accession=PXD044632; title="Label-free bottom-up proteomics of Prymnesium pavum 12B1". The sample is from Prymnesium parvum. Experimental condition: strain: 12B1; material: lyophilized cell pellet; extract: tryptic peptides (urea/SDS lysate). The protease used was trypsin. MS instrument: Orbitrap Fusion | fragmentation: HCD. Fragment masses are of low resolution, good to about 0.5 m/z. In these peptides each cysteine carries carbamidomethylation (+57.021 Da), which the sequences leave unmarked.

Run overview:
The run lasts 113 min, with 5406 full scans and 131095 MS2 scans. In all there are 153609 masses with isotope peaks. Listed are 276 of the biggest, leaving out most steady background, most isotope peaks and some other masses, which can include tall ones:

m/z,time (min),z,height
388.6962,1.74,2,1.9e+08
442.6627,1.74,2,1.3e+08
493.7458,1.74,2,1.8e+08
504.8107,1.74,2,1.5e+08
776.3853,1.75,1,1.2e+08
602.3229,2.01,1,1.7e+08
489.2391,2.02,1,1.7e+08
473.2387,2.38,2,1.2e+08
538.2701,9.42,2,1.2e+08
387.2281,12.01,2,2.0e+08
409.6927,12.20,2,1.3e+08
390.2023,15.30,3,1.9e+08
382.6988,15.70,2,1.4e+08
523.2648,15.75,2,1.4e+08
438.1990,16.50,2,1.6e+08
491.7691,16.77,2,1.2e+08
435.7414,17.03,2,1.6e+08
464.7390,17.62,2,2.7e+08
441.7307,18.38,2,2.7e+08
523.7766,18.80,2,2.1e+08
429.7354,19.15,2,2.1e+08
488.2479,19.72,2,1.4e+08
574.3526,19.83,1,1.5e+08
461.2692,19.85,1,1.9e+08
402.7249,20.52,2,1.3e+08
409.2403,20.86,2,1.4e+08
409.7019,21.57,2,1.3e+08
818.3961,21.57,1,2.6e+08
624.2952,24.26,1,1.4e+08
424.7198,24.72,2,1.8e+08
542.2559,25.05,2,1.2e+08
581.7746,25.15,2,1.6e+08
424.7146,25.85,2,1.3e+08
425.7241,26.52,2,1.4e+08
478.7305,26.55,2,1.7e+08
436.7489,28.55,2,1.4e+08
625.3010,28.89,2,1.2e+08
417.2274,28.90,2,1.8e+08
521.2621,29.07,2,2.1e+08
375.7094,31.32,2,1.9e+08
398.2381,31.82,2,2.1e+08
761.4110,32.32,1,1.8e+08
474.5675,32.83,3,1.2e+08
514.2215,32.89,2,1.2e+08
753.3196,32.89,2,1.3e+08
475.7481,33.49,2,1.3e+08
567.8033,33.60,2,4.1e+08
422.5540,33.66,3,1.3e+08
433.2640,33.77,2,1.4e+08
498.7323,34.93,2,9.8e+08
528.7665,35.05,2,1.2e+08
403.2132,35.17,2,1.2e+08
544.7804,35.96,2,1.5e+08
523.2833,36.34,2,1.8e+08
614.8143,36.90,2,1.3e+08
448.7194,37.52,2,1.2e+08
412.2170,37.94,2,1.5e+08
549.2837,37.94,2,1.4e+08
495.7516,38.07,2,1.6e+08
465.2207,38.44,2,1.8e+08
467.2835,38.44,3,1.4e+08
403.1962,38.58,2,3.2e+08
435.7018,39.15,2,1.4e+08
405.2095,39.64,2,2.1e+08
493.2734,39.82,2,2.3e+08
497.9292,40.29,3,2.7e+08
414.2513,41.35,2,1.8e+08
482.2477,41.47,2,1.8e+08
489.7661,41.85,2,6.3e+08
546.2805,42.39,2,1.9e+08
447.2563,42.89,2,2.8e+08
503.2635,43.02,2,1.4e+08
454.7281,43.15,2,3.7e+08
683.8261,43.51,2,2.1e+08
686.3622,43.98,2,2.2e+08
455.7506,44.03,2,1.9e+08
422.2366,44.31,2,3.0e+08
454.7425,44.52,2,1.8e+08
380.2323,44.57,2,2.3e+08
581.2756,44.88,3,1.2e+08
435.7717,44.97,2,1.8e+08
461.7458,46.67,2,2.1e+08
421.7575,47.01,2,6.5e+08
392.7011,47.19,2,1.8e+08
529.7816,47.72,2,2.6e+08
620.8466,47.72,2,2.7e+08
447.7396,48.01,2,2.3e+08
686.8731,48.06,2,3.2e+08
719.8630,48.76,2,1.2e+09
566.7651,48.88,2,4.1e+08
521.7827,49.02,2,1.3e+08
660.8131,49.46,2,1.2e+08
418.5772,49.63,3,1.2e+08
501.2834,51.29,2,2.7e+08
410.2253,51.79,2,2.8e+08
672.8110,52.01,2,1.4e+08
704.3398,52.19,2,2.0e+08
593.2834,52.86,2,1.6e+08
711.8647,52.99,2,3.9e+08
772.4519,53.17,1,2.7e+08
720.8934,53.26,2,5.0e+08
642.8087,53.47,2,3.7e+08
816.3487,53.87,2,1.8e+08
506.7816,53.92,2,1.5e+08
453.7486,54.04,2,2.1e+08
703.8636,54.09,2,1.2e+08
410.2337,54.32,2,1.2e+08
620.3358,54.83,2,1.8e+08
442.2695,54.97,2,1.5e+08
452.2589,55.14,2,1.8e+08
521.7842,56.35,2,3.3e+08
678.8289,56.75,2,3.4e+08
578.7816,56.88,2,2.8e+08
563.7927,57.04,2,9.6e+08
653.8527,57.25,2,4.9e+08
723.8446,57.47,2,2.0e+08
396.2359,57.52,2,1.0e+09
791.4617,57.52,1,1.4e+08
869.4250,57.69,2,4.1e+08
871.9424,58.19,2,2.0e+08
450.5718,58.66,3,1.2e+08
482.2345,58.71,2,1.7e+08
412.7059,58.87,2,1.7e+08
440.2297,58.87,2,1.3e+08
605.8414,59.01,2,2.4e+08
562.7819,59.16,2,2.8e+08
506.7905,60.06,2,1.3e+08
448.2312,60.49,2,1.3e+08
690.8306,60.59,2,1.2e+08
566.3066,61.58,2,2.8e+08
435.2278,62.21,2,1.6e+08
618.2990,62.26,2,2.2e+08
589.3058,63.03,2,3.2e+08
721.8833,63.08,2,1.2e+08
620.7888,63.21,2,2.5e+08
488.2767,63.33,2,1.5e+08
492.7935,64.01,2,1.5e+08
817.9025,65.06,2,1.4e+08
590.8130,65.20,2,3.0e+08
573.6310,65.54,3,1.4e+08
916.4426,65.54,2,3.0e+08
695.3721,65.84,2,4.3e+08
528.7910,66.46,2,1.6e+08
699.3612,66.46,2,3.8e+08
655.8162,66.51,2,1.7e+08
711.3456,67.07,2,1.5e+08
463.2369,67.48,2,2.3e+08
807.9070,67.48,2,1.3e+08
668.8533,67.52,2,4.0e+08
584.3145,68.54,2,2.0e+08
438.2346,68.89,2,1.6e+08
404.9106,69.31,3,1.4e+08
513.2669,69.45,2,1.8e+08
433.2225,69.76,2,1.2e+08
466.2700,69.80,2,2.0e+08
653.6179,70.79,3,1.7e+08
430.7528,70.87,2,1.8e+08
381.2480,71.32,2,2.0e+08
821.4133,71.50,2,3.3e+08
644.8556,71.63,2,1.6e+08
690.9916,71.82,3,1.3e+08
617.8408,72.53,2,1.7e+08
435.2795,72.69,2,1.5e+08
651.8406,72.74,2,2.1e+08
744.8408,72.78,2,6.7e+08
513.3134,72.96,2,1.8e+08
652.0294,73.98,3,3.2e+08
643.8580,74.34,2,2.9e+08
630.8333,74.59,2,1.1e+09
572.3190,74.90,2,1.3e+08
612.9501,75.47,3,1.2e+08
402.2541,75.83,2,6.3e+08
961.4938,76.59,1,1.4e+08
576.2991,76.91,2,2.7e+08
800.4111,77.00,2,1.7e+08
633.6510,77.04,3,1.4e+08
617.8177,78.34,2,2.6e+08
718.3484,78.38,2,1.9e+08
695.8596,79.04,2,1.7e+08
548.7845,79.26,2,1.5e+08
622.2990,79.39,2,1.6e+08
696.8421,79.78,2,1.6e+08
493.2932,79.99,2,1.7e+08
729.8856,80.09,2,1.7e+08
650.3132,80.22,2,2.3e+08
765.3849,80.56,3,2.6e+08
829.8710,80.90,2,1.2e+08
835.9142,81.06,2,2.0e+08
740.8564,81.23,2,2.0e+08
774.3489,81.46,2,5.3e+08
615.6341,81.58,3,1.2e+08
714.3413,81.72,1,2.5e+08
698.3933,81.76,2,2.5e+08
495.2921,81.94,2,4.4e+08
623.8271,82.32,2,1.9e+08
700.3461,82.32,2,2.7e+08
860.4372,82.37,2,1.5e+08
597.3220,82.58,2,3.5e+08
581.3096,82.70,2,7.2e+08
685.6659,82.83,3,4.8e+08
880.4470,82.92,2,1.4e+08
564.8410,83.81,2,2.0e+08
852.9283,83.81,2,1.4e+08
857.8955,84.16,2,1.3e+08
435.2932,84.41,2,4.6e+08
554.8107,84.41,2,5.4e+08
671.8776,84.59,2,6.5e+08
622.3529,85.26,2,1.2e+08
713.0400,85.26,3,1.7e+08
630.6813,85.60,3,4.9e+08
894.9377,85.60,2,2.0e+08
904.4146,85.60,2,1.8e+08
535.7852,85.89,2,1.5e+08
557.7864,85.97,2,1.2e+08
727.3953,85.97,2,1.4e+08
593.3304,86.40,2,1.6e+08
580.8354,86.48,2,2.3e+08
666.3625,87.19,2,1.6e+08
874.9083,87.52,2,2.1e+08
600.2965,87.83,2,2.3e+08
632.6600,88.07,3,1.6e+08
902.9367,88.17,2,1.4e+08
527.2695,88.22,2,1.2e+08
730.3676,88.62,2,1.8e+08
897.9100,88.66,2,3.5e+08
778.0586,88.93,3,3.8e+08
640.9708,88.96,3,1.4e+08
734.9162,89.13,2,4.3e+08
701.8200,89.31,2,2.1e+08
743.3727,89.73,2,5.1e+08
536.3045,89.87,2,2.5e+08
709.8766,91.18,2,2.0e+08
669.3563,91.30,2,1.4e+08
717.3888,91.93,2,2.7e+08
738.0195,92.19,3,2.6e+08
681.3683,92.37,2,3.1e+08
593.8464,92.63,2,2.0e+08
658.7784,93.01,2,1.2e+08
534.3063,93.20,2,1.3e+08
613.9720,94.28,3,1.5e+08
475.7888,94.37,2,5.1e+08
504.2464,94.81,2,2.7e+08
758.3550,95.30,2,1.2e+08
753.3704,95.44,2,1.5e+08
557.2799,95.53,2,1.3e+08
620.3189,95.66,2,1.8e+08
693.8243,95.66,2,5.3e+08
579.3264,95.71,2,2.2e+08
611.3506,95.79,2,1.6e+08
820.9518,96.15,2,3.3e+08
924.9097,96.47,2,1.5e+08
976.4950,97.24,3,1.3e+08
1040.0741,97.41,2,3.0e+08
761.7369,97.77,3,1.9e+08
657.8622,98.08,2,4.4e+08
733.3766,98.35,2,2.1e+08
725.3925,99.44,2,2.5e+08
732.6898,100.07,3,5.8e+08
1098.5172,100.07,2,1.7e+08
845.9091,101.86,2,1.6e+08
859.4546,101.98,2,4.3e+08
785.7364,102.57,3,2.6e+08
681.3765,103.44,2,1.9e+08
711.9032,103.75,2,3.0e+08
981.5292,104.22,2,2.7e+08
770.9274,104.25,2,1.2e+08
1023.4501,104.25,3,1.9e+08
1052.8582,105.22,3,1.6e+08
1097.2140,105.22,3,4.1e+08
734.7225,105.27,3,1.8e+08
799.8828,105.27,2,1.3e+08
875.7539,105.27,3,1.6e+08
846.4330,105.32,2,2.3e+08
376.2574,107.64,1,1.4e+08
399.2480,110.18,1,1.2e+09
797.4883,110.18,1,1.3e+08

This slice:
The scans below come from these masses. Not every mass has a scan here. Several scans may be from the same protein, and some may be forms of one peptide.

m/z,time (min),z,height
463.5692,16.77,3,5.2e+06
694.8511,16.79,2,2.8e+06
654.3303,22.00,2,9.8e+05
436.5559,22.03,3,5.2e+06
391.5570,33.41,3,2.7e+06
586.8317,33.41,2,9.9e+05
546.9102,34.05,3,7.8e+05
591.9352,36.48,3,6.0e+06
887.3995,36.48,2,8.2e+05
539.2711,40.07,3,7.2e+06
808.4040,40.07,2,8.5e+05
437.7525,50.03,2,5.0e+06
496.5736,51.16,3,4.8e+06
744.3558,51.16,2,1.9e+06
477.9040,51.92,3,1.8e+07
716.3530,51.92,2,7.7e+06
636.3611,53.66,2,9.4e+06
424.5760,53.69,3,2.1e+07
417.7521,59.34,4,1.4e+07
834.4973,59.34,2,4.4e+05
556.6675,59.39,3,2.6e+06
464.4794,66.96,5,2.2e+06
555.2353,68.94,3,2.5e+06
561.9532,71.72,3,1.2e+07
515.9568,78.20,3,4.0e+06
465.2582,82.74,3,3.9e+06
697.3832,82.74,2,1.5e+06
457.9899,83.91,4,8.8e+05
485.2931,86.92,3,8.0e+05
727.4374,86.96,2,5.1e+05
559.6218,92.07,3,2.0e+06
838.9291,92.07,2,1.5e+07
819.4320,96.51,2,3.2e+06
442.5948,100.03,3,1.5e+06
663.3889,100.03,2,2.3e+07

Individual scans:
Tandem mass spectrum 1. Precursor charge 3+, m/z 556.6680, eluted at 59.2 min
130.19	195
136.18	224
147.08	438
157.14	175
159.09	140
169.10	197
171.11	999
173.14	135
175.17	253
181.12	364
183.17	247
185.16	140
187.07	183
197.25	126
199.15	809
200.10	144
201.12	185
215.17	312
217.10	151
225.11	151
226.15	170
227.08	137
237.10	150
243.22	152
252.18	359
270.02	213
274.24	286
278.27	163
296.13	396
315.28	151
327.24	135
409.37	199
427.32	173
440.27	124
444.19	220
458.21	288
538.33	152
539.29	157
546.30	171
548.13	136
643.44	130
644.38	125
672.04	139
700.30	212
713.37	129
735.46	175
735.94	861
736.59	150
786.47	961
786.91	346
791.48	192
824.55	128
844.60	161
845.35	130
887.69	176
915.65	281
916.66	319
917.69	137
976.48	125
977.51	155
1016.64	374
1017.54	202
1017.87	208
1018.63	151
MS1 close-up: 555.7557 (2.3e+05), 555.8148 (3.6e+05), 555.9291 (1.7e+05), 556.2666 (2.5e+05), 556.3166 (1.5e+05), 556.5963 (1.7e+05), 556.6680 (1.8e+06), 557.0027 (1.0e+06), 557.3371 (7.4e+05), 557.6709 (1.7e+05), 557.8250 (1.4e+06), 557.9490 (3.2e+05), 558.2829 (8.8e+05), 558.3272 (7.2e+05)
Proposed sequence: PTAGLLRPAVHPPTIK, probability 99%
Fragment assignments:
| m/z | ion |
|---|---|
| 147.08 | y1 |
| 171.11 | a2 |
| 181.12 | y3++ or b2-H2O |
| 199.15 | b2 |
| 252.18 | b3-H2O |
| 270.02 | b3 |
| 278.27 | y5++ |
| 327.24 | b4 |
| 440.27 | b5 or y4-H2O |
| 458.21 | y4 |
| 700.30 | y13++ |
| 735.94 | y14++ |
| 786.47 | y15++ |
| 791.48 | y7 |
| 976.48 | b10 |

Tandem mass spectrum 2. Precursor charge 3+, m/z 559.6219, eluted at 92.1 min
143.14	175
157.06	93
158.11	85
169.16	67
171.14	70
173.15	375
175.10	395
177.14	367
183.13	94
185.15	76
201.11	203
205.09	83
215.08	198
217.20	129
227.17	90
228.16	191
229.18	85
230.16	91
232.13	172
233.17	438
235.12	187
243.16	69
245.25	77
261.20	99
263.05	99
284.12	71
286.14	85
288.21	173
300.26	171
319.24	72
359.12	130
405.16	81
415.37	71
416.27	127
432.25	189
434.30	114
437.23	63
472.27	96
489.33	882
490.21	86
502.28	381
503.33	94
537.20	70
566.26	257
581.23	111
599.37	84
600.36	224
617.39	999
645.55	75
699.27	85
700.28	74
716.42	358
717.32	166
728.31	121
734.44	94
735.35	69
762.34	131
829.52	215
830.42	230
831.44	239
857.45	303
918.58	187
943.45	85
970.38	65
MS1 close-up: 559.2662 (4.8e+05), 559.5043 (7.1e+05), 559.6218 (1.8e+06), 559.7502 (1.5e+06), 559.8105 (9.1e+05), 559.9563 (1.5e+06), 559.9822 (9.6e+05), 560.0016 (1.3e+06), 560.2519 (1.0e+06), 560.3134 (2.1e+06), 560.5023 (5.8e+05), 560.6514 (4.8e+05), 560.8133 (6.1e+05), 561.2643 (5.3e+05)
Proposed sequence: GFNDEATILVQGGSLR, probability 99%
Fragment assignments:
| m/z | ion |
|---|---|
| 175.10 | y1 |
| 177.14 | a2 |
| 205.09 | b2 |
| 245.25 | y5++ |
| 288.21 | y2 |
| 319.24 | b3 |
| 432.25 | y4 |
| 434.30 | b4 |
| 489.33 | y5 |
| 490.21 | y5 13C |
| 599.37 | y6-H2O |
| 600.36 | y6-NH3 |
| 617.39 | y6 |
| 716.42 | y7 |
| 735.35 | b7 |
| 829.52 | y8 |
| 830.42 | b8-H2O |
| 943.45 | b9-H2O |

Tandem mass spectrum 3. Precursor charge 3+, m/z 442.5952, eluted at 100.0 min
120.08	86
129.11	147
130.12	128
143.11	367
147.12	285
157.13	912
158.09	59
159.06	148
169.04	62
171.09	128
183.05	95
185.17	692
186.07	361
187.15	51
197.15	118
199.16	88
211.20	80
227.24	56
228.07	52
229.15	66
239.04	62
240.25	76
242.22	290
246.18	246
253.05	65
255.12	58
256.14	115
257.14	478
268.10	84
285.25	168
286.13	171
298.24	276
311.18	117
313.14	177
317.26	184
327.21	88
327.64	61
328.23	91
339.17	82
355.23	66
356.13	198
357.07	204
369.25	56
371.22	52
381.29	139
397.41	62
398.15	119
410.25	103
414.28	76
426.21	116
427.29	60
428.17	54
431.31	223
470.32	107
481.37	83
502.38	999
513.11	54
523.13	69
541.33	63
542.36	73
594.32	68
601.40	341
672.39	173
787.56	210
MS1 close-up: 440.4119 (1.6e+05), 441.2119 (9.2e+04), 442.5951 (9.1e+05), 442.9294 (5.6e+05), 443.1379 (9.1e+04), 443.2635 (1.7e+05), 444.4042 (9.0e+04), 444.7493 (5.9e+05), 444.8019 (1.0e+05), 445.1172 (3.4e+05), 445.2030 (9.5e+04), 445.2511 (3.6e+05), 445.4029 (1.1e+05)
Proposed sequence: ALLAGIDAVANAVK, probability 99%
Fragment assignments:
| m/z | ion |
|---|---|
| 129.11 | y1-H2O |
| 147.12 | y1 |
| 157.13 | a2 |
| 185.17 | b2 |
| 229.15 | y2-NH3 |
| 246.18 | y2 |
| 298.24 | b3 |
| 317.26 | y3 |
| 369.25 | b4 |
| 414.28 | y4-NH3 |
| 426.21 | b5 |
| 431.31 | y4 |
| 502.38 | y5 |
| 601.40 | y6 |
| 672.39 | y7 |
| 787.56 | y8 |

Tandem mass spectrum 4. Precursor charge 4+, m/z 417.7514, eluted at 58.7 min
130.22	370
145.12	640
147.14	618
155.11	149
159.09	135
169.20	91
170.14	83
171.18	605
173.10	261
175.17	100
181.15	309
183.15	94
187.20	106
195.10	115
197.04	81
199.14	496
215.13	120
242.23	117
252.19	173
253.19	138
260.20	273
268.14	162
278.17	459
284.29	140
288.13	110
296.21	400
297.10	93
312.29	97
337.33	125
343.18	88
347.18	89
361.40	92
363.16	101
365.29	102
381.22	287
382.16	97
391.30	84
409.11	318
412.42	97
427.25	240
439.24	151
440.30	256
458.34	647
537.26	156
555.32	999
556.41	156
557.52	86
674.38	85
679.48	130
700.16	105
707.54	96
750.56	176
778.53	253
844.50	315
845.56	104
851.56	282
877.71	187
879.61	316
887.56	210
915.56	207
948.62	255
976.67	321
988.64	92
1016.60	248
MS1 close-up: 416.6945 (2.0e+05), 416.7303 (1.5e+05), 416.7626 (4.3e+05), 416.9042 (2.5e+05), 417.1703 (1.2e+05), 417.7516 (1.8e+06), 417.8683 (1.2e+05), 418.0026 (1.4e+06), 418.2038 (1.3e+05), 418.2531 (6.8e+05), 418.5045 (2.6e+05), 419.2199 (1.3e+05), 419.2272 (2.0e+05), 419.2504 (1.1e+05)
The same neutral mass as scan 1, at another charge and at about the same time. The peaks in common include scan 1's b2, b10, y1, y4, y5++ and y13++.
Proposed sequence: PTAGLLRPAVHPPTIK, probability 99%
Fragment assignments:
| m/z | ion |
|---|---|
| 147.14 | y1 |
| 171.18 | a2 |
| 181.15 | b2-H2O or y3++ |
| 199.14 | b2 |
| 242.23 | a3 or y2-H2O |
| 252.19 | b3-H2O |
| 260.20 | y2 |
| 278.17 | y5++ |
| 361.40 | y3 |
| 439.24 | b9++ |
| 440.30 | b5 |
| 458.34 | y4 |
| 555.32 | y5 |
| 556.41 | y5 13C |
| 700.16 | y13++ |
| 976.67 | b10 |

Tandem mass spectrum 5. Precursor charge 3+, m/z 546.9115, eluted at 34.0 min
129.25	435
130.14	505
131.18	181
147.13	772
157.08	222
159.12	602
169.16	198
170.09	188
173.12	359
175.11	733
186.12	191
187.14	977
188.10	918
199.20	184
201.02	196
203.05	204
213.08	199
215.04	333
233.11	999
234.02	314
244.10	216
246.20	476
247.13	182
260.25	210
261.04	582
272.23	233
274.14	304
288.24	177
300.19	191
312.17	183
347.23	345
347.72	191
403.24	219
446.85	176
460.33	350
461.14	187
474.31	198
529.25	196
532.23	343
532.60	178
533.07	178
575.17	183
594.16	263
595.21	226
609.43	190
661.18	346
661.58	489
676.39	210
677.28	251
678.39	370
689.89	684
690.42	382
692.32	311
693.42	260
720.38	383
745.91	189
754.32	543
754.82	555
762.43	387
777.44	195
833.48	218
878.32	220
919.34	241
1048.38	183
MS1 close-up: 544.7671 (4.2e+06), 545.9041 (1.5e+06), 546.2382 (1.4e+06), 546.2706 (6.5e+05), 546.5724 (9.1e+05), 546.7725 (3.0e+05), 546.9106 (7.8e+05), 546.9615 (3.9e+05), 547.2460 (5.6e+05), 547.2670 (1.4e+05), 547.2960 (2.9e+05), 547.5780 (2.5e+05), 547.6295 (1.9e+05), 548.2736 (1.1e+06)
Proposed sequence: MESSDGRGEDDLTVK, probability 99%
Fragment assignments:
| m/z | ion |
|---|---|
| 147.13 | y1 |
| 233.11 | a2 |
| 246.20 | y2 |
| 261.04 | b2 |
| 288.24 | y5++ |
| 347.23 | y3 |
| 460.33 | y4 |
| 532.23 | b5-H2O |
| 532.60 | b10++ |
| 689.89 | y13++ |
| 690.42 | y6 |
| 754.82 | y14++ |

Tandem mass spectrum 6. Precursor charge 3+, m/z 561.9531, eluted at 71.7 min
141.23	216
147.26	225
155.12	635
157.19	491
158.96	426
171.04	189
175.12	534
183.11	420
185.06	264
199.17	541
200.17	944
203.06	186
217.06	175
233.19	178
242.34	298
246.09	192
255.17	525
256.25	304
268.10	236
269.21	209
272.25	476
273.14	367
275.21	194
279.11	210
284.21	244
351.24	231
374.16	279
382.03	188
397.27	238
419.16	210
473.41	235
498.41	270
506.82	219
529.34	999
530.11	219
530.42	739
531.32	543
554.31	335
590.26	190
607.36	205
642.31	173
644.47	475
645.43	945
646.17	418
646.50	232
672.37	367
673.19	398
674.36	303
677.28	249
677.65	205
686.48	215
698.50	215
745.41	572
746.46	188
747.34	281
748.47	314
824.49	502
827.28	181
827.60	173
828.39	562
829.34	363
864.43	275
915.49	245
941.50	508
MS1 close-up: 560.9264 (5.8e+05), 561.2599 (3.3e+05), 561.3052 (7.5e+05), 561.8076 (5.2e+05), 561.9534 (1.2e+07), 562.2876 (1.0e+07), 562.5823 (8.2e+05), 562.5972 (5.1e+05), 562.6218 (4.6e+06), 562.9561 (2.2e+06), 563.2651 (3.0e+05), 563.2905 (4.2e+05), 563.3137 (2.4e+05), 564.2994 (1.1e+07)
Proposed sequence: no confident match

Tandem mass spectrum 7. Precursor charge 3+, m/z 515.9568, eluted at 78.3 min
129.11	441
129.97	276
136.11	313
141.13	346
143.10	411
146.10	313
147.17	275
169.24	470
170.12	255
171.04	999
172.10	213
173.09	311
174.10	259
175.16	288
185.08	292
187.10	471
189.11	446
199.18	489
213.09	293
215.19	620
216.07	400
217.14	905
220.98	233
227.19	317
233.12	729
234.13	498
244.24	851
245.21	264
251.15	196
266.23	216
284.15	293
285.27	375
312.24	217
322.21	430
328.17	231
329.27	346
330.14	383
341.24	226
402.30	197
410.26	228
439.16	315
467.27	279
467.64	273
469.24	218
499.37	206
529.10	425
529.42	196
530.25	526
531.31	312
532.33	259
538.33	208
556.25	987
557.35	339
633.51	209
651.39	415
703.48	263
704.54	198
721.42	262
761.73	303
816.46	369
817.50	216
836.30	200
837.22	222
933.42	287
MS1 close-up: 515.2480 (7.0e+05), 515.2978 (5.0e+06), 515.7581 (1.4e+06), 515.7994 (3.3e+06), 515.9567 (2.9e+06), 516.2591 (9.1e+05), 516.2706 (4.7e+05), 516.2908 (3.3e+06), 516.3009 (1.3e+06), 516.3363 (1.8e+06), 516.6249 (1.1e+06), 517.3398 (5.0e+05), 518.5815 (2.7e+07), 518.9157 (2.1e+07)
Proposed sequence: no peptide assigned

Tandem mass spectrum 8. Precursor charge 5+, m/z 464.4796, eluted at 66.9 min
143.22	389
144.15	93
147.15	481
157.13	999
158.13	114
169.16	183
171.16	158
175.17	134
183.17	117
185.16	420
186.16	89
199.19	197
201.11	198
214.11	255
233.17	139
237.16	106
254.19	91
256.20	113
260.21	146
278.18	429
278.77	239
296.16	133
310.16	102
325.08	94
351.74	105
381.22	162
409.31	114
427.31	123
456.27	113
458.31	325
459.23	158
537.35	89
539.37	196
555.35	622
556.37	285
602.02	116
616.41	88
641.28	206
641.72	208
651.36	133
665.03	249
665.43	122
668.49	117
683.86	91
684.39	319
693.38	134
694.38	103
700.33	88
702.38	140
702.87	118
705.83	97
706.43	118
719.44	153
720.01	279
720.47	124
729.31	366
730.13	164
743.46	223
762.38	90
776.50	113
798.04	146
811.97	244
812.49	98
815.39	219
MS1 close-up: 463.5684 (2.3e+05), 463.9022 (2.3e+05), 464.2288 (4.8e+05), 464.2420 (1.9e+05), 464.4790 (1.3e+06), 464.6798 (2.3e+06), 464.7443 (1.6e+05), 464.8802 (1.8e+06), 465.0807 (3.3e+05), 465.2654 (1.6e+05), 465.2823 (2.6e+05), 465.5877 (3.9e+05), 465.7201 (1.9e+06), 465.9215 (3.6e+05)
Compared with scan 1, the neutral mass is about 650.38 Da heavier. The peaks in common include scan 1's y1, y4 and y5++.
Proposed sequence: AAAIAPRPTAGLLRPAVHPPTIK, probability 99%
Fragment assignments:
| m/z | ion |
|---|---|
| 143.22 | b2 |
| 147.15 | y1 |
| 214.11 | b3 |
| 260.21 | y2 |
| 278.18 | y5++ |
| 458.31 | y4 |
| 555.35 | y5 |
| 556.37 | y5 13C |
| 651.36 | b7 |
| 729.31 | b15++ |

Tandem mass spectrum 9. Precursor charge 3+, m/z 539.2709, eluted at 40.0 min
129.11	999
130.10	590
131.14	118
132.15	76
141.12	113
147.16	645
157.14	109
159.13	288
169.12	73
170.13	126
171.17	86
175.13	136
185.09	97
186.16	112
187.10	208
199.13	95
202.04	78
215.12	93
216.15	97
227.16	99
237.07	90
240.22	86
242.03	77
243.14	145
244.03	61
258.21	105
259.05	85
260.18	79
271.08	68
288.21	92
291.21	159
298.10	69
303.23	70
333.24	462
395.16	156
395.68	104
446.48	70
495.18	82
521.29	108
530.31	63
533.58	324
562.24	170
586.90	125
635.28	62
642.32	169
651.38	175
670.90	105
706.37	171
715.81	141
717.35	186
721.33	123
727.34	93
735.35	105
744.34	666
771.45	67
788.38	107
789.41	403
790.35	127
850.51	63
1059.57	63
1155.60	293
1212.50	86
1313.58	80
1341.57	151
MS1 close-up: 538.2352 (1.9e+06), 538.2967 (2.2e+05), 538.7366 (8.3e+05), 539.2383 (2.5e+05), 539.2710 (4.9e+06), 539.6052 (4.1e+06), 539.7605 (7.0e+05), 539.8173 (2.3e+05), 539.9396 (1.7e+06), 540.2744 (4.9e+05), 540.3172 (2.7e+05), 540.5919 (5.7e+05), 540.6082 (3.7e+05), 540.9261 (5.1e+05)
Proposed sequence: KGEELWRPTADGEK, probability 99%
Fragment assignments:
| m/z | ion |
|---|---|
| 129.11 | y1-H2O |
| 147.16 | y1 |
| 159.13 | imm(W) |
| 169.12 | b2-NH3 |
| 186.16 | b2 |
| 258.21 | y2-H2O |
| 298.10 | b3-NH3 |
| 333.24 | y3 |
| 521.29 | y9-H2O++ |
| 530.31 | y9++ |
| 533.58 | p-H2O+++ |
| 586.90 | y10++ |
| 642.32 | b11++ or y11-H2O++ |
| 651.38 | y11++ |
| 670.90 | b12++ |
| 715.81 | y12++ |
| 717.35 | y7 |
| 735.35 | b13++ or y13-H2O++ |
| 744.34 | y13++ |
| 1059.57 | y9 |
| 1155.60 | y10-NH3 |

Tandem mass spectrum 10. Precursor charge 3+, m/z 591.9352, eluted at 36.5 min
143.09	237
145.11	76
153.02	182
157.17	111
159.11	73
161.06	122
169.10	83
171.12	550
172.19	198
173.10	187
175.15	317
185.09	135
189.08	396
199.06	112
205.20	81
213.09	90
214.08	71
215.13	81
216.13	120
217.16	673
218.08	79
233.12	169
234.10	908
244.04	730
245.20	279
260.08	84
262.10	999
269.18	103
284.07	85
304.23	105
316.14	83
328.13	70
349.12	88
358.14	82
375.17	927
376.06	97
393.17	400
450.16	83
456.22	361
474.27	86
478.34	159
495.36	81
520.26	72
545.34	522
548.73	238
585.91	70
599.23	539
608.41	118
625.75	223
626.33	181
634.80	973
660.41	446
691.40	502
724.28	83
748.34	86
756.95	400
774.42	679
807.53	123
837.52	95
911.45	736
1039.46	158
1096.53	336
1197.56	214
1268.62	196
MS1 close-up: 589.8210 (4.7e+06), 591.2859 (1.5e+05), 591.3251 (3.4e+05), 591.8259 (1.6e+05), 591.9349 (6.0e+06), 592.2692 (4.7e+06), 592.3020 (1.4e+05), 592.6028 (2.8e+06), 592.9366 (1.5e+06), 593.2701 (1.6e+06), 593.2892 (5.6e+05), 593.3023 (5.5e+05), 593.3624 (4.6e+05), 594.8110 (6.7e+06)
Proposed sequence: CTMIATGQHNDAVAER, probability 99%
Fragment assignments:
| m/z | ion |
|---|---|
| 157.17 | y1-H2O |
| 175.15 | y1 |
| 234.10 | a2 |
| 262.10 | b2 |
| 304.23 | y2 |
| 358.14 | y3-NH3 |
| 375.17 | y3 |
| 376.06 | y3 13C |
| 393.17 | b3 |
| 456.22 | y8++ |
| 474.27 | y4 |
| 520.26 | y9++ |
| 545.34 | y5 |
| 548.73 | y10++ or b10-H2O++ |
| 585.91 | p-H2O+++ |
| 599.23 | y11++ |
| 634.80 | y12++ |
| 660.41 | y6 |
| 691.40 | y13++ |
| 756.95 | y14++ |
| 774.42 | y7 |
| 807.53 | y15++ |
| 911.45 | y8 |
| 1039.46 | y9 |
| 1096.53 | y10 |
| 1197.56 | y11 |
| 1268.62 | y12 |

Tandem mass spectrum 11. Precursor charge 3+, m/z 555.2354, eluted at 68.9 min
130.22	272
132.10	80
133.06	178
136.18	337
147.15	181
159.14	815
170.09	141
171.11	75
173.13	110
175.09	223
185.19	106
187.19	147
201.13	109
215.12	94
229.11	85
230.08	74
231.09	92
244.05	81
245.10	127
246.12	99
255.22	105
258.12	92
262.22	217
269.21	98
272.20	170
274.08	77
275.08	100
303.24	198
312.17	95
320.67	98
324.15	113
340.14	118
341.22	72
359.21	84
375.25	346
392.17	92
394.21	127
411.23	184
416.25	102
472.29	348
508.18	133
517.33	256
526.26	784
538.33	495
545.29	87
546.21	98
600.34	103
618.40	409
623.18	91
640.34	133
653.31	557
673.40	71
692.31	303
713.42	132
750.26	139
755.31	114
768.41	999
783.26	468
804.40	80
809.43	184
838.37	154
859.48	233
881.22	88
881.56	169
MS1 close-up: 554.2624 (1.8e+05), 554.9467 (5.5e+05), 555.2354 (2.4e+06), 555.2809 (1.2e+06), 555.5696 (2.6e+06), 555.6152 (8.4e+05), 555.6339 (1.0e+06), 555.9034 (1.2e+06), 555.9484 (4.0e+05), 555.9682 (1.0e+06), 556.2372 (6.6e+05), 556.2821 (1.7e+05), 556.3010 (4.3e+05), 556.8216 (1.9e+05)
Proposed sequence: not identified

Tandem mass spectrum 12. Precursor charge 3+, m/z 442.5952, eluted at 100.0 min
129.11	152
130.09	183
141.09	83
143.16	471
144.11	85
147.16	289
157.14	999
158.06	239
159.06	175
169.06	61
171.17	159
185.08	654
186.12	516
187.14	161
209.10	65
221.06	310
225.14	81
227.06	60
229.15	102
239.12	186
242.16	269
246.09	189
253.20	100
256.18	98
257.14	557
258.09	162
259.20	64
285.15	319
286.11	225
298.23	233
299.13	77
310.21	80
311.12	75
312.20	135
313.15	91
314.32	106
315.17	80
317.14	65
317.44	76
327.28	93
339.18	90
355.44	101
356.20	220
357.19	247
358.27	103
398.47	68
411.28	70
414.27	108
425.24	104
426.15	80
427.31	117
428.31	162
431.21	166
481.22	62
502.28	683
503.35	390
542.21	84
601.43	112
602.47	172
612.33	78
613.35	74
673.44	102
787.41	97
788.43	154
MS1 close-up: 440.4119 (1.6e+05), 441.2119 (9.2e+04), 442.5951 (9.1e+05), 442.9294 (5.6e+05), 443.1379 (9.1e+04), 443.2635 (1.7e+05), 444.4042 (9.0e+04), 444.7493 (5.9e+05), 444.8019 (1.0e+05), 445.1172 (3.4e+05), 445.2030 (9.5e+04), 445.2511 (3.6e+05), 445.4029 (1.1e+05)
The same precursor as scan 3 and at about the same time. The peaks in common include scan 3's b3, y1, y2, y3, y4, y5, y6 and y8.
Proposed sequence: ALLAGIDAVANAVK, probability 99%
Fragment assignments:
| m/z | ion |
|---|---|
| 129.11 | y1-H2O |
| 130.09 | y1-NH3 |
| 147.16 | y1 |
| 157.14 | a2 |
| 185.08 | b2 |
| 229.15 | y2-NH3 |
| 246.09 | y2 |
| 298.23 | b3 |
| 317.14 | y3 |
| 431.21 | y4 |
| 502.28 | y5 |
| 601.43 | y6 |
| 787.41 | y8 |

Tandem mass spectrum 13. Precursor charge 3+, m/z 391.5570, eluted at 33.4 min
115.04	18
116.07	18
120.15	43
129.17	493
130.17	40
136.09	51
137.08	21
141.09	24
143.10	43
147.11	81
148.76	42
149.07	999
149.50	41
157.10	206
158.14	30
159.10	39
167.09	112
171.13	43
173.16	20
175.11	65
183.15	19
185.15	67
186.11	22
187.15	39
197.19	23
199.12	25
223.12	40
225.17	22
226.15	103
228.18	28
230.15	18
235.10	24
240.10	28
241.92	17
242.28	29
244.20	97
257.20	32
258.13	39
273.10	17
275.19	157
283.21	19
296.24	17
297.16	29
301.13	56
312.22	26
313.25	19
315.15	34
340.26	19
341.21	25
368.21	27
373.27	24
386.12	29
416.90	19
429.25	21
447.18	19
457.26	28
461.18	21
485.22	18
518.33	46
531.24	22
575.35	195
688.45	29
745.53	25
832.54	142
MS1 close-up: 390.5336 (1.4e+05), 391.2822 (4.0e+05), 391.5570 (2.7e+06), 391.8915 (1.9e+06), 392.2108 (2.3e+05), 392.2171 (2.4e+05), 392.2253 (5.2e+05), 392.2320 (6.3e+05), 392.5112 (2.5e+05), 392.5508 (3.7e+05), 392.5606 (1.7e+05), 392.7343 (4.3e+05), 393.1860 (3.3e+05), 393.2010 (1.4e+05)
Proposed sequence: LAGVSGLGGADKK, probability 99%
Fragment assignments:
| m/z | ion |
|---|---|
| 129.17 | y1-H2O |
| 147.11 | y1 |
| 157.10 | a2 |
| 167.09 | b2-H2O |
| 185.15 | b2 |
| 242.28 | b3 |
| 257.20 | y2-H2O |
| 275.19 | y2 |
| 341.21 | b4 |
| 518.33 | y5 |
| 575.35 | y6 |
| 688.45 | y7 |
| 745.53 | y8 |
| 832.54 | y9 |

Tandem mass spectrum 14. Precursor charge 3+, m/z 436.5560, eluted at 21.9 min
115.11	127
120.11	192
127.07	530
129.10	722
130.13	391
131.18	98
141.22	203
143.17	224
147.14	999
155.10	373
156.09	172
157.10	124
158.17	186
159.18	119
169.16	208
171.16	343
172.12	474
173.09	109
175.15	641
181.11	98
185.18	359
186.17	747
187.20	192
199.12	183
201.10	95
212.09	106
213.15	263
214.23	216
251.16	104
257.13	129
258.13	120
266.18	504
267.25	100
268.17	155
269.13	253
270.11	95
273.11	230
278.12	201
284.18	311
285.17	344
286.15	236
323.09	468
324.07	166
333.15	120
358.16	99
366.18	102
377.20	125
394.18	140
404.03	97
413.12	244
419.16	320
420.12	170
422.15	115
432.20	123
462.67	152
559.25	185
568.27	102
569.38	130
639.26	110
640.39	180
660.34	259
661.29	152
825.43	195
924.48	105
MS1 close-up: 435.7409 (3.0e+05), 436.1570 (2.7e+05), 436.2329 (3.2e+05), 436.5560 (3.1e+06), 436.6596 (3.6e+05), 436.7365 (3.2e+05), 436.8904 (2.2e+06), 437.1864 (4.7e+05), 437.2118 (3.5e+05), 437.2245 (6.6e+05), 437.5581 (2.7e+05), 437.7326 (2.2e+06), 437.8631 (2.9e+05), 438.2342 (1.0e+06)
Proposed sequence: GNNVVANAHFHK, probability 99%
Fragment assignments:
| m/z | ion |
|---|---|
| 120.11 | imm(F) |
| 129.10 | y1-H2O |
| 147.14 | y1 |
| 155.10 | b2-NH3 |
| 172.12 | b2 |
| 266.18 | y2-H2O |
| 268.17 | b3-H2O |
| 269.13 | b3-NH3 or b6-H2O++ |
| 278.12 | b6++ |
| 284.18 | y2 |
| 377.20 | y6++ |
| 413.12 | y7++ or y3-H2O |
| 462.67 | y8++ |
| 568.27 | y4 |
| 639.26 | y5 |

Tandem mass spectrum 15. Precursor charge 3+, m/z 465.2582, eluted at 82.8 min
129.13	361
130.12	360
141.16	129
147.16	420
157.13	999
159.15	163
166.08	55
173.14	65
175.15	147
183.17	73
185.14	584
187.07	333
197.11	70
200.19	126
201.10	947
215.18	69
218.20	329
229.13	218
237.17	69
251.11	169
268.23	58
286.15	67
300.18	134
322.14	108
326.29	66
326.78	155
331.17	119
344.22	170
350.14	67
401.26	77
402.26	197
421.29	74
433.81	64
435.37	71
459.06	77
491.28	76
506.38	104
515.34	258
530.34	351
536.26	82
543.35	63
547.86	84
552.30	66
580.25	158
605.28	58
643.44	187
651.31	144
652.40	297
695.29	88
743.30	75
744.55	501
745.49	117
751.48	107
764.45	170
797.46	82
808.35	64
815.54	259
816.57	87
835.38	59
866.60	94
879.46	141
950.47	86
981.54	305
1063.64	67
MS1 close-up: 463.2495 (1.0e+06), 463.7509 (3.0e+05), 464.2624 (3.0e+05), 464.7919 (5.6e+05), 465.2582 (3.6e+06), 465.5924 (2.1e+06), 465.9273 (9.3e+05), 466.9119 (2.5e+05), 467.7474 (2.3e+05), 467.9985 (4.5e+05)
Proposed sequence: LADLDDVHLALAK, probability 99%
Fragment assignments:
| m/z | ion |
|---|---|
| 129.13 | y1-H2O |
| 147.16 | y1 |
| 157.13 | a2 |
| 166.08 | y3++ |
| 185.14 | b2 |
| 200.19 | y2-H2O |
| 201.10 | y2-NH3 |
| 218.20 | y2 |
| 300.18 | b3 |
| 322.14 | b6++ |
| 326.78 | y6++ |
| 331.17 | y3 |
| 402.26 | y4 |
| 433.81 | y8++ |
| 491.28 | y9++ |
| 515.34 | y5 |
| 547.86 | y10++ |
| 605.28 | y11++ |
| 643.44 | b6 |
| 652.40 | y6 |
| 751.48 | y7 |
| 866.60 | y8 |
| 879.46 | b8 |
| 981.54 | y9 |
| 1063.64 | b10 |

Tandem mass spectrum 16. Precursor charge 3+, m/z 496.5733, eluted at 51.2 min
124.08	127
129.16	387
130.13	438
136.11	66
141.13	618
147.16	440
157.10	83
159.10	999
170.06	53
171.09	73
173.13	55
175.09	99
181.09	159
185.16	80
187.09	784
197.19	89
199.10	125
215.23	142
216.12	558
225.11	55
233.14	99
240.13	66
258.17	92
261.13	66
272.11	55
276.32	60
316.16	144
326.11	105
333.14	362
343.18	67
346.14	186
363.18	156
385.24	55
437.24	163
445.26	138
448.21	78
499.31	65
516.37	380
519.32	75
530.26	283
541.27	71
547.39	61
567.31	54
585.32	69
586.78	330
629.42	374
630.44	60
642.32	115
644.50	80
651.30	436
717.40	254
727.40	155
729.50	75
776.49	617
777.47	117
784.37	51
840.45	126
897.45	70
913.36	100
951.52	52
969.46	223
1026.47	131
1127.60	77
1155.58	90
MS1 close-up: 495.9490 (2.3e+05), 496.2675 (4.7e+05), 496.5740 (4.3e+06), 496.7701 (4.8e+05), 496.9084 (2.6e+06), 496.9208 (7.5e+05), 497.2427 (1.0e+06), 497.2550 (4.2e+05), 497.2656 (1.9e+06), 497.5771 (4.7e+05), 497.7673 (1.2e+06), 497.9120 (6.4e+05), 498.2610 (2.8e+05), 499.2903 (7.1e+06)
Relative to scan 9, this peptide measures about 128.09 Da lighter. The peaks in common include scan 9's y1, y3, y7, y9++, y10++ and y11++.
Proposed sequence: GEELWRPTADGEK, probability 99%
Fragment assignments:
| m/z | ion |
|---|---|
| 129.16 | y1-H2O |
| 130.13 | y1-NH3 |
| 147.16 | y1 |
| 159.10 | imm(W) |
| 187.09 | b2 |
| 215.23 | b4++ |
| 258.17 | y2-H2O |
| 276.32 | y2 |
| 316.16 | b3 |
| 333.14 | y3 |
| 437.24 | y8++ |
| 448.21 | y4 |
| 519.32 | y5 |
| 530.26 | y9++ |
| 586.78 | y10++ |
| 642.32 | y11-H2O++ |
| 651.30 | y11++ |
| 717.40 | y7 |
| 951.52 | b8-H2O |
| 969.46 | b8 |
| 1155.58 | b10 |

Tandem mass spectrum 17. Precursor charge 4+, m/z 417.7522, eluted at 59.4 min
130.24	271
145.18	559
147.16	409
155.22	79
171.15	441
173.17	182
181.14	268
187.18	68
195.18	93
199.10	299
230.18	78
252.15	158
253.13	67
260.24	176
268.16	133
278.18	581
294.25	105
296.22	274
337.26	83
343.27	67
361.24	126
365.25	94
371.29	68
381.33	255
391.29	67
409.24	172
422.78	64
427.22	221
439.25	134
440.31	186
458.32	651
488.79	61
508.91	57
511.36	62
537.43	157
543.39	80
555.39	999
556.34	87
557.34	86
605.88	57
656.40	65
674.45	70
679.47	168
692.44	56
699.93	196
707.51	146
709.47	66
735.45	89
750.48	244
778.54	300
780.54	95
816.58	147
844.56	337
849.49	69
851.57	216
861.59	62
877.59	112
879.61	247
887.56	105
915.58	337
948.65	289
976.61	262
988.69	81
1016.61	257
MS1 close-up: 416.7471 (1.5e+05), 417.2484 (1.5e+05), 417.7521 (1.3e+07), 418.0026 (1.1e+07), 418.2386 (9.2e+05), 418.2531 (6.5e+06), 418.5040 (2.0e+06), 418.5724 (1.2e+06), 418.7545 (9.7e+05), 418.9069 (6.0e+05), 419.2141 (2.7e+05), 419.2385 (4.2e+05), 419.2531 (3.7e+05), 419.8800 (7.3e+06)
Same neutral mass as scan 1, in a different charge state and at about the same time. Recurring here: that scan's b2, b10, y1, y4, y5++, y13++ and y14++.
Proposed sequence: PTAGLLRPAVHPPTIK, probability 99%
Fragment assignments:
| m/z | ion |
|---|---|
| 147.16 | y1 |
| 171.15 | a2 |
| 181.14 | b2-H2O or y3++ |
| 199.10 | b2 |
| 252.15 | b3-H2O |
| 260.24 | y2 |
| 278.18 | y5++ |
| 343.27 | y3-H2O |
| 361.24 | y3 |
| 422.78 | y8-H2O++ |
| 439.25 | b9++ |
| 440.31 | b5 |
| 458.32 | y4 |
| 488.79 | b10++ |
| 537.43 | y5-H2O |
| 555.39 | y5 |
| 556.34 | y5 13C |
| 674.45 | y6-H2O |
| 699.93 | y13++ |
| 709.47 | b7 |
| 735.45 | y14++ |
| 877.59 | b9 |
| 976.61 | b10 |

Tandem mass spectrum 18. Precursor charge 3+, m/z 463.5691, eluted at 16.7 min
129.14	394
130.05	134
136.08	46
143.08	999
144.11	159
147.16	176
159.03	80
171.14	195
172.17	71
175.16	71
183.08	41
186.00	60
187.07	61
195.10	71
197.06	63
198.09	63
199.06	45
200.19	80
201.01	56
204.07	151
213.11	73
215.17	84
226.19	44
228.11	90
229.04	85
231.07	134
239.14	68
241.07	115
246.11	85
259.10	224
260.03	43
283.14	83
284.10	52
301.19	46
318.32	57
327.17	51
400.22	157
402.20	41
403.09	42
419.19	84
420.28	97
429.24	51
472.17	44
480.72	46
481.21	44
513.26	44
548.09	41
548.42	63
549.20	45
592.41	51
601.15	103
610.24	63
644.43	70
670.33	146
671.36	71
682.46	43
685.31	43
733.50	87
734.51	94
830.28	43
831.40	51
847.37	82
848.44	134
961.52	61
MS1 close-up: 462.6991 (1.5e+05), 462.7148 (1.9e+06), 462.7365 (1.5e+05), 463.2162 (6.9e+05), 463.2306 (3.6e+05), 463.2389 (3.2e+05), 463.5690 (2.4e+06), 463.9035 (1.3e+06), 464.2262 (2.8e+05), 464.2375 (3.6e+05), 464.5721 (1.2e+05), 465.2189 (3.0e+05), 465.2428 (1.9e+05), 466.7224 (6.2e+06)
Proposed sequence: AVEELNGKETNGK, probability 99%
Fragment assignments:
| m/z | ion |
|---|---|
| 129.14 | y1-H2O |
| 143.08 | a2 |
| 147.16 | y1 |
| 171.14 | b2 |
| 187.07 | y2-NH3 |
| 204.07 | y2 |
| 215.17 | b4++ |
| 283.14 | y8+++ or b3-NH3 |
| 301.19 | y3-NH3 |
| 318.32 | y3 |
| 402.20 | y4-NH3 |
| 419.19 | y4 |
| 429.24 | b4 |
| 480.72 | y9++ |
| 548.42 | y5 |
| 733.50 | y7 |
| 847.37 | y8 |

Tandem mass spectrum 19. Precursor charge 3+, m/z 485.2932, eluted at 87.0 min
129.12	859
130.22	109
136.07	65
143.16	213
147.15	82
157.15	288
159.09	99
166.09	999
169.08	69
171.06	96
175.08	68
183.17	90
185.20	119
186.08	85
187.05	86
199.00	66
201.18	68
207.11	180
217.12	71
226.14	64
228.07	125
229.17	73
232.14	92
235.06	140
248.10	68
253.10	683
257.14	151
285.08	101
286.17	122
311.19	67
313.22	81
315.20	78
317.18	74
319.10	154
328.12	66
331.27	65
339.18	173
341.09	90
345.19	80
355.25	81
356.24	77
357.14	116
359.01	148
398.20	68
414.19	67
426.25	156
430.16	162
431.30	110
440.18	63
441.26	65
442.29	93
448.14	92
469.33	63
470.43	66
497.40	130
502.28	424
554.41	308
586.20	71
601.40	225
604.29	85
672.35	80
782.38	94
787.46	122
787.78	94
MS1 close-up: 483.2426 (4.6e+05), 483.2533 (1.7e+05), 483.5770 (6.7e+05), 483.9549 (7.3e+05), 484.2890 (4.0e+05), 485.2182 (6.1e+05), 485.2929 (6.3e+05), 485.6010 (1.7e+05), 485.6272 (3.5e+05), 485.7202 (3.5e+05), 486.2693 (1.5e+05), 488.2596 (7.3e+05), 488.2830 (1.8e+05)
Against scan 3, the neutral mass is about 128.09 Da heavier. Shared peaks include scan 3's y1, y3, y4, y5, y6, y7 and y8. Moved by the same mass: that scan's b2 to 313.22 (b3 here), b3 to 426.25 (b4 here), b4 to 497.40 (b5 here), b5 to 554.41 (b6 here).
Proposed sequence: KALLAGIDAVANAVK, probability 99%
Fragment assignments:
| m/z | ion |
|---|---|
| 129.12 | y1-H2O |
| 147.15 | y1 |
| 157.15 | b3++ |
| 159.09 | y3++ |
| 183.17 | b2-NH3 |
| 313.22 | b3 |
| 317.18 | y3 |
| 426.25 | b4 |
| 431.30 | y4 |
| 469.33 | a5 |
| 497.40 | b5 |
| 502.28 | y5 |
| 554.41 | b6 |
| 601.40 | y6 |
| 672.35 | y7 |
| 787.46 | y8 |

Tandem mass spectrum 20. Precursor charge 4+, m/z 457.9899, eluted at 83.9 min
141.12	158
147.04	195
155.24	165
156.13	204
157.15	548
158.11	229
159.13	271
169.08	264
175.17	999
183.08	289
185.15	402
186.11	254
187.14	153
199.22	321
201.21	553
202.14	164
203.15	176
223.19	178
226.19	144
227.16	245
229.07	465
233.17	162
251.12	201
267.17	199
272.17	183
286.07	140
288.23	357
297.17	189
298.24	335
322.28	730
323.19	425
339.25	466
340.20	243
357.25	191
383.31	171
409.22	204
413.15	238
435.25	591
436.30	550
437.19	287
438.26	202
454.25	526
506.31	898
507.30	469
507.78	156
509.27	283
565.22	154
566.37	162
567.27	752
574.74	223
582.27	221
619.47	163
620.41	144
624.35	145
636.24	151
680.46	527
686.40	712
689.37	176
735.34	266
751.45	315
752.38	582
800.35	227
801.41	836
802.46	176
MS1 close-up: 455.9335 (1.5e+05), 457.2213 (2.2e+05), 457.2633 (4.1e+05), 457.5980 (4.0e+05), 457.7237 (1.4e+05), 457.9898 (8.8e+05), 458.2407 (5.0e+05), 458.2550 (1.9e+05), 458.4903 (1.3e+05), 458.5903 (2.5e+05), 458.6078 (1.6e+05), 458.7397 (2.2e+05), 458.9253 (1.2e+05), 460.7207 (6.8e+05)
Proposed sequence: SPTPAQVMAEHLLAAHR, probability 99%
Fragment assignments:
| m/z | ion |
|---|---|
| 157.15 | a2 or y1-H2O |
| 175.17 | y1 |
| 185.15 | b2 |
| 286.07 | b3 |
| 383.31 | y3 or b4 |
| 409.22 | y7++ |
| 454.25 | y4 or b5 |
| 509.27 | y9++ |
| 567.27 | y5 |
| 574.74 | y10++ |
| 582.27 | b6 |
| 624.35 | y11++ |
| 680.46 | y6 |

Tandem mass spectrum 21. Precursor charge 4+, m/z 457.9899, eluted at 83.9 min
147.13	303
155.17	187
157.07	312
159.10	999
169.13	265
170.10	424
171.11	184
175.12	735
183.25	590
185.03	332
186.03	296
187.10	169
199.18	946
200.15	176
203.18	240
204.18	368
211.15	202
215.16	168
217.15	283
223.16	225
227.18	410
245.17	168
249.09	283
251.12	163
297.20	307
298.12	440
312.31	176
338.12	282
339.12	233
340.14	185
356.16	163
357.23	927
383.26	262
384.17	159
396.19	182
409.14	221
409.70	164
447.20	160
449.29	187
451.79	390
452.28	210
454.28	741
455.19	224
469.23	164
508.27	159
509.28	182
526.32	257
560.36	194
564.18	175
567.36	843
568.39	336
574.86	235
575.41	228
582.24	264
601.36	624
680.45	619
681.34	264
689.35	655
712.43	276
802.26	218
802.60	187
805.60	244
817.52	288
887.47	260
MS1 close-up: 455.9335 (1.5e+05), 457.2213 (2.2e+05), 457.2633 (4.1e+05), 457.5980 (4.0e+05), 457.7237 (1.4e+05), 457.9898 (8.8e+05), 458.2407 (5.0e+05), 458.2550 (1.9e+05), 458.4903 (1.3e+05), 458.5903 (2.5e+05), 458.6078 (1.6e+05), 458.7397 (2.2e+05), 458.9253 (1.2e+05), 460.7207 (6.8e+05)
The same precursor as scan 20 and at about the same time. Recurring here: scan 20's b2, b6, y1, y5, y6, y9++ and y10++.
Proposed sequence: SPTPAQVMAEHLLAAHR, probability 99%
Fragment assignments:
| m/z | ion |
|---|---|
| 157.07 | a2 |
| 175.12 | y1 |
| 185.03 | b2 |
| 312.31 | y2 |
| 383.26 | y3 or b4 |
| 454.28 | y4 or b5 |
| 509.28 | y9++ |
| 567.36 | y5 |
| 568.39 | y5 13C |
| 574.86 | y10++ |
| 582.24 | b6 |
| 680.45 | y6 |
| 817.52 | y7 |

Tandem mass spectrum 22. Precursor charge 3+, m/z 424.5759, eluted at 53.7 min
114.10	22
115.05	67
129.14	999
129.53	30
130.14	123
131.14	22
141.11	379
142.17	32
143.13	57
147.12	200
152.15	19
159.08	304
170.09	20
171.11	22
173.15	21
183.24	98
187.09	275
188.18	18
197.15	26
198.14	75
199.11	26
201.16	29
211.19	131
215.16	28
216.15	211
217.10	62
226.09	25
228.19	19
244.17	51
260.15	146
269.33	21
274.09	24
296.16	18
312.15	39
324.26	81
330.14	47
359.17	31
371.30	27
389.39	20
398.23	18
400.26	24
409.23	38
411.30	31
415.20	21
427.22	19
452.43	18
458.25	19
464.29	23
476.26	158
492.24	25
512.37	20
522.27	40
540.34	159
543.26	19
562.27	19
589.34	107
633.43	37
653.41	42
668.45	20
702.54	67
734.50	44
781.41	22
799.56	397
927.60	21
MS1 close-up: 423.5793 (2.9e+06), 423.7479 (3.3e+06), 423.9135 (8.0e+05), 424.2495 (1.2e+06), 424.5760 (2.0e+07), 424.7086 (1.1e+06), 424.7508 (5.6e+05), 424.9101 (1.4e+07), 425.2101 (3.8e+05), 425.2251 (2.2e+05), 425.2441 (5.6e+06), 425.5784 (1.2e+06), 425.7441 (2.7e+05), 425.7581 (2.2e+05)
Proposed sequence: ADASKPLLSEIK, probability 99%
Fragment assignments:
| m/z | ion |
|---|---|
| 129.14 | y1-H2O |
| 147.12 | y1 |
| 159.08 | a2 |
| 187.09 | b2 |
| 260.15 | y2 |
| 371.30 | y3-H2O |
| 389.39 | y3 |
| 400.26 | y7++ |
| 464.29 | y8++ |
| 476.26 | y4 |
| 589.34 | y5 |
| 702.54 | y6 |
| 799.56 | y7 |
| 927.60 | y8 |

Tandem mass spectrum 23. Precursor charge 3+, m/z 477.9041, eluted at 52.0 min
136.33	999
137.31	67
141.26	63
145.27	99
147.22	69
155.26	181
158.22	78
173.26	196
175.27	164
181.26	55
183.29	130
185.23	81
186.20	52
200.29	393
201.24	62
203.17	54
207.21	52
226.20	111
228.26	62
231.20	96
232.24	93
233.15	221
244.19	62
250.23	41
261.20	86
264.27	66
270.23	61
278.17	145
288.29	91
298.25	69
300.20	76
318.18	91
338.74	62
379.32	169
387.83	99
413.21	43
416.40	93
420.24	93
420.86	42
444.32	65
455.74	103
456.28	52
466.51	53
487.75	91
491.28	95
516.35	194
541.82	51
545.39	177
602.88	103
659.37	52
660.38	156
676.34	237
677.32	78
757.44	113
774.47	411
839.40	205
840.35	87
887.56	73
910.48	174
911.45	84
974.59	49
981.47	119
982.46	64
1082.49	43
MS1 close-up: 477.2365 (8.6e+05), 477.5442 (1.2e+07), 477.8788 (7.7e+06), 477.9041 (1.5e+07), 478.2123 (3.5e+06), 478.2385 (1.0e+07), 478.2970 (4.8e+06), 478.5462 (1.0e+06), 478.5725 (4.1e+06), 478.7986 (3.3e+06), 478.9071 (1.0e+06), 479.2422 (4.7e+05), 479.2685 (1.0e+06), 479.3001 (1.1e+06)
Proposed sequence: NLDDSINDEKLR, probability 99%
Fragment assignments:
| m/z | ion |
|---|---|
| 158.22 | y1-NH3 |
| 175.27 | y1 |
| 200.29 | a2 |
| 228.26 | b2 |
| 270.23 | y2-H2O |
| 288.29 | y2 |
| 387.83 | y6++ |
| 416.40 | y3 |
| 487.75 | y8++ |
| 545.39 | y4 |
| 602.88 | y10++ |
| 659.37 | y11++ |
| 660.38 | y5 |
| 757.44 | y6-NH3 |
| 774.47 | y6 |
| 887.56 | y7 |
| 974.59 | y8 |

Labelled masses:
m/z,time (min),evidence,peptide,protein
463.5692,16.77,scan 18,AVEELNGKETNGK,Polyadenylate-binding protein (A0AB34IY51)
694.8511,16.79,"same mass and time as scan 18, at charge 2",AVEELNGKETNGK,Polyadenylate-binding protein (A0AB34IY51)
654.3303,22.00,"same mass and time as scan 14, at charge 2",GNNVVANAHFHK,60S ribosomal protein L13 (A0AB34IBJ8)
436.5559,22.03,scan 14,GNNVVANAHFHK,60S ribosomal protein L13 (A0AB34IBJ8)
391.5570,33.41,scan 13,LAGVSGLGGADKK,Uncharacterized protein (A0AB34J0Z0)
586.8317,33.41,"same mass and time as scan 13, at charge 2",LAGVSGLGGADKK,Uncharacterized protein (A0AB34J0Z0)
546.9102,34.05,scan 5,MESSDGRGEDDLTVK,DNA-directed RNA polymerase subunit (A0AB34JXD5)
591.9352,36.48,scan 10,CTMIATGQHNDAVAER,Uncharacterized protein (A0AB34JUF9)
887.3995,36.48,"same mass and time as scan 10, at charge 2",CTMIATGQHNDAVAER,Uncharacterized protein (A0AB34JUF9)
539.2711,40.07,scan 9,KGEELWRPTADGEK,Calreticulin (A0AB34IS83)
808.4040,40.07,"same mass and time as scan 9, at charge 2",KGEELWRPTADGEK,Calreticulin (A0AB34IS83)
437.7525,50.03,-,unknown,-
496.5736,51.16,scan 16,GEELWRPTADGEK,Calreticulin (A0AB34IS83)
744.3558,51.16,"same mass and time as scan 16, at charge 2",GEELWRPTADGEK,Calreticulin (A0AB34IS83)
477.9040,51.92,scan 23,NLDDSINDEKLR,Polyadenylate-binding protein (A0AB34IY51)
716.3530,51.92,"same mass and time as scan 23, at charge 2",NLDDSINDEKLR,Polyadenylate-binding protein (A0AB34IY51)
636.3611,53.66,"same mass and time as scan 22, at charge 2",ADASKPLLSEIK,Uncharacterized protein (A0AB34IMQ0)
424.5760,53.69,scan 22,ADASKPLLSEIK,Uncharacterized protein (A0AB34IMQ0)
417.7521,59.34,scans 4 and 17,PTAGLLRPAVHPPTIK,60S ribosomal protein L13 (A0AB34IBJ8)
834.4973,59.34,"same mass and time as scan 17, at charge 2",PTAGLLRPAVHPPTIK,60S ribosomal protein L13 (A0AB34IBJ8)
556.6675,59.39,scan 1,PTAGLLRPAVHPPTIK,60S ribosomal protein L13 (A0AB34IBJ8)
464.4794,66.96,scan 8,AAAIAPRPTAGLLRPAVHPPTIK,60S ribosomal protein L13 (A0AB34IBJ8)
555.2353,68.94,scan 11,unknown,-
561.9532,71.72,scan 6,unknown,-
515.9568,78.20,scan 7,unknown,-
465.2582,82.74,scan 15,LADLDDVHLALAK,BRCT domain-containing protein (A0AB34IFW0)
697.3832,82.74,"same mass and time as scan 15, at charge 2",LADLDDVHLALAK,BRCT domain-containing protein (A0AB34IFW0)
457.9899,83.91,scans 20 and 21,SPTPAQVMAEHLLAAHR,UMP-CMP kinase (A0AB34K0W9)
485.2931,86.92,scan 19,KALLAGIDAVANAVK,Uncharacterized protein (A0AB34JUF9)
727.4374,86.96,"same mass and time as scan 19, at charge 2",KALLAGIDAVANAVK,Uncharacterized protein (A0AB34JUF9)
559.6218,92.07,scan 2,GFNDEATILVQGGSLR,Uncharacterized protein (A0AB34J8D8)
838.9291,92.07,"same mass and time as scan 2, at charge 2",GFNDEATILVQGGSLR,Uncharacterized protein (A0AB34J8D8)
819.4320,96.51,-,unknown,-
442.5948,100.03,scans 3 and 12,ALLAGIDAVANAVK,Uncharacterized protein (A0AB34JUF9)
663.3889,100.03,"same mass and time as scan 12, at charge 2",ALLAGIDAVANAVK,Uncharacterized protein (A0AB34JUF9)

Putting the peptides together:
- Scans 1, 4, 8, 14 and 17: 3 peptides of 60S ribosomal protein L13 (AB1Y20_017154, A0AB34IBJ8). These scans cover residues 4-15 and 43-65 of its 207 residues.
- Scans 3, 10, 12 and 19: 3 peptides of Uncharacterized protein (AB1Y20_020727, A0AB34JUF9). These scans cover residues 39-53 and 354-369 of its 592 residues.
- Scans 9 and 16: 2 peptides of Calreticulin (AB1Y20_008697, A0AB34IS83). These scans cover residues 343-356 of its 391 residues.
- Scans 18 and 23: 2 peptides of Polyadenylate-binding protein (AB1Y20_007523, A0AB34IY51). These scans cover residues 245-257 and 298-309 of its 631 residues.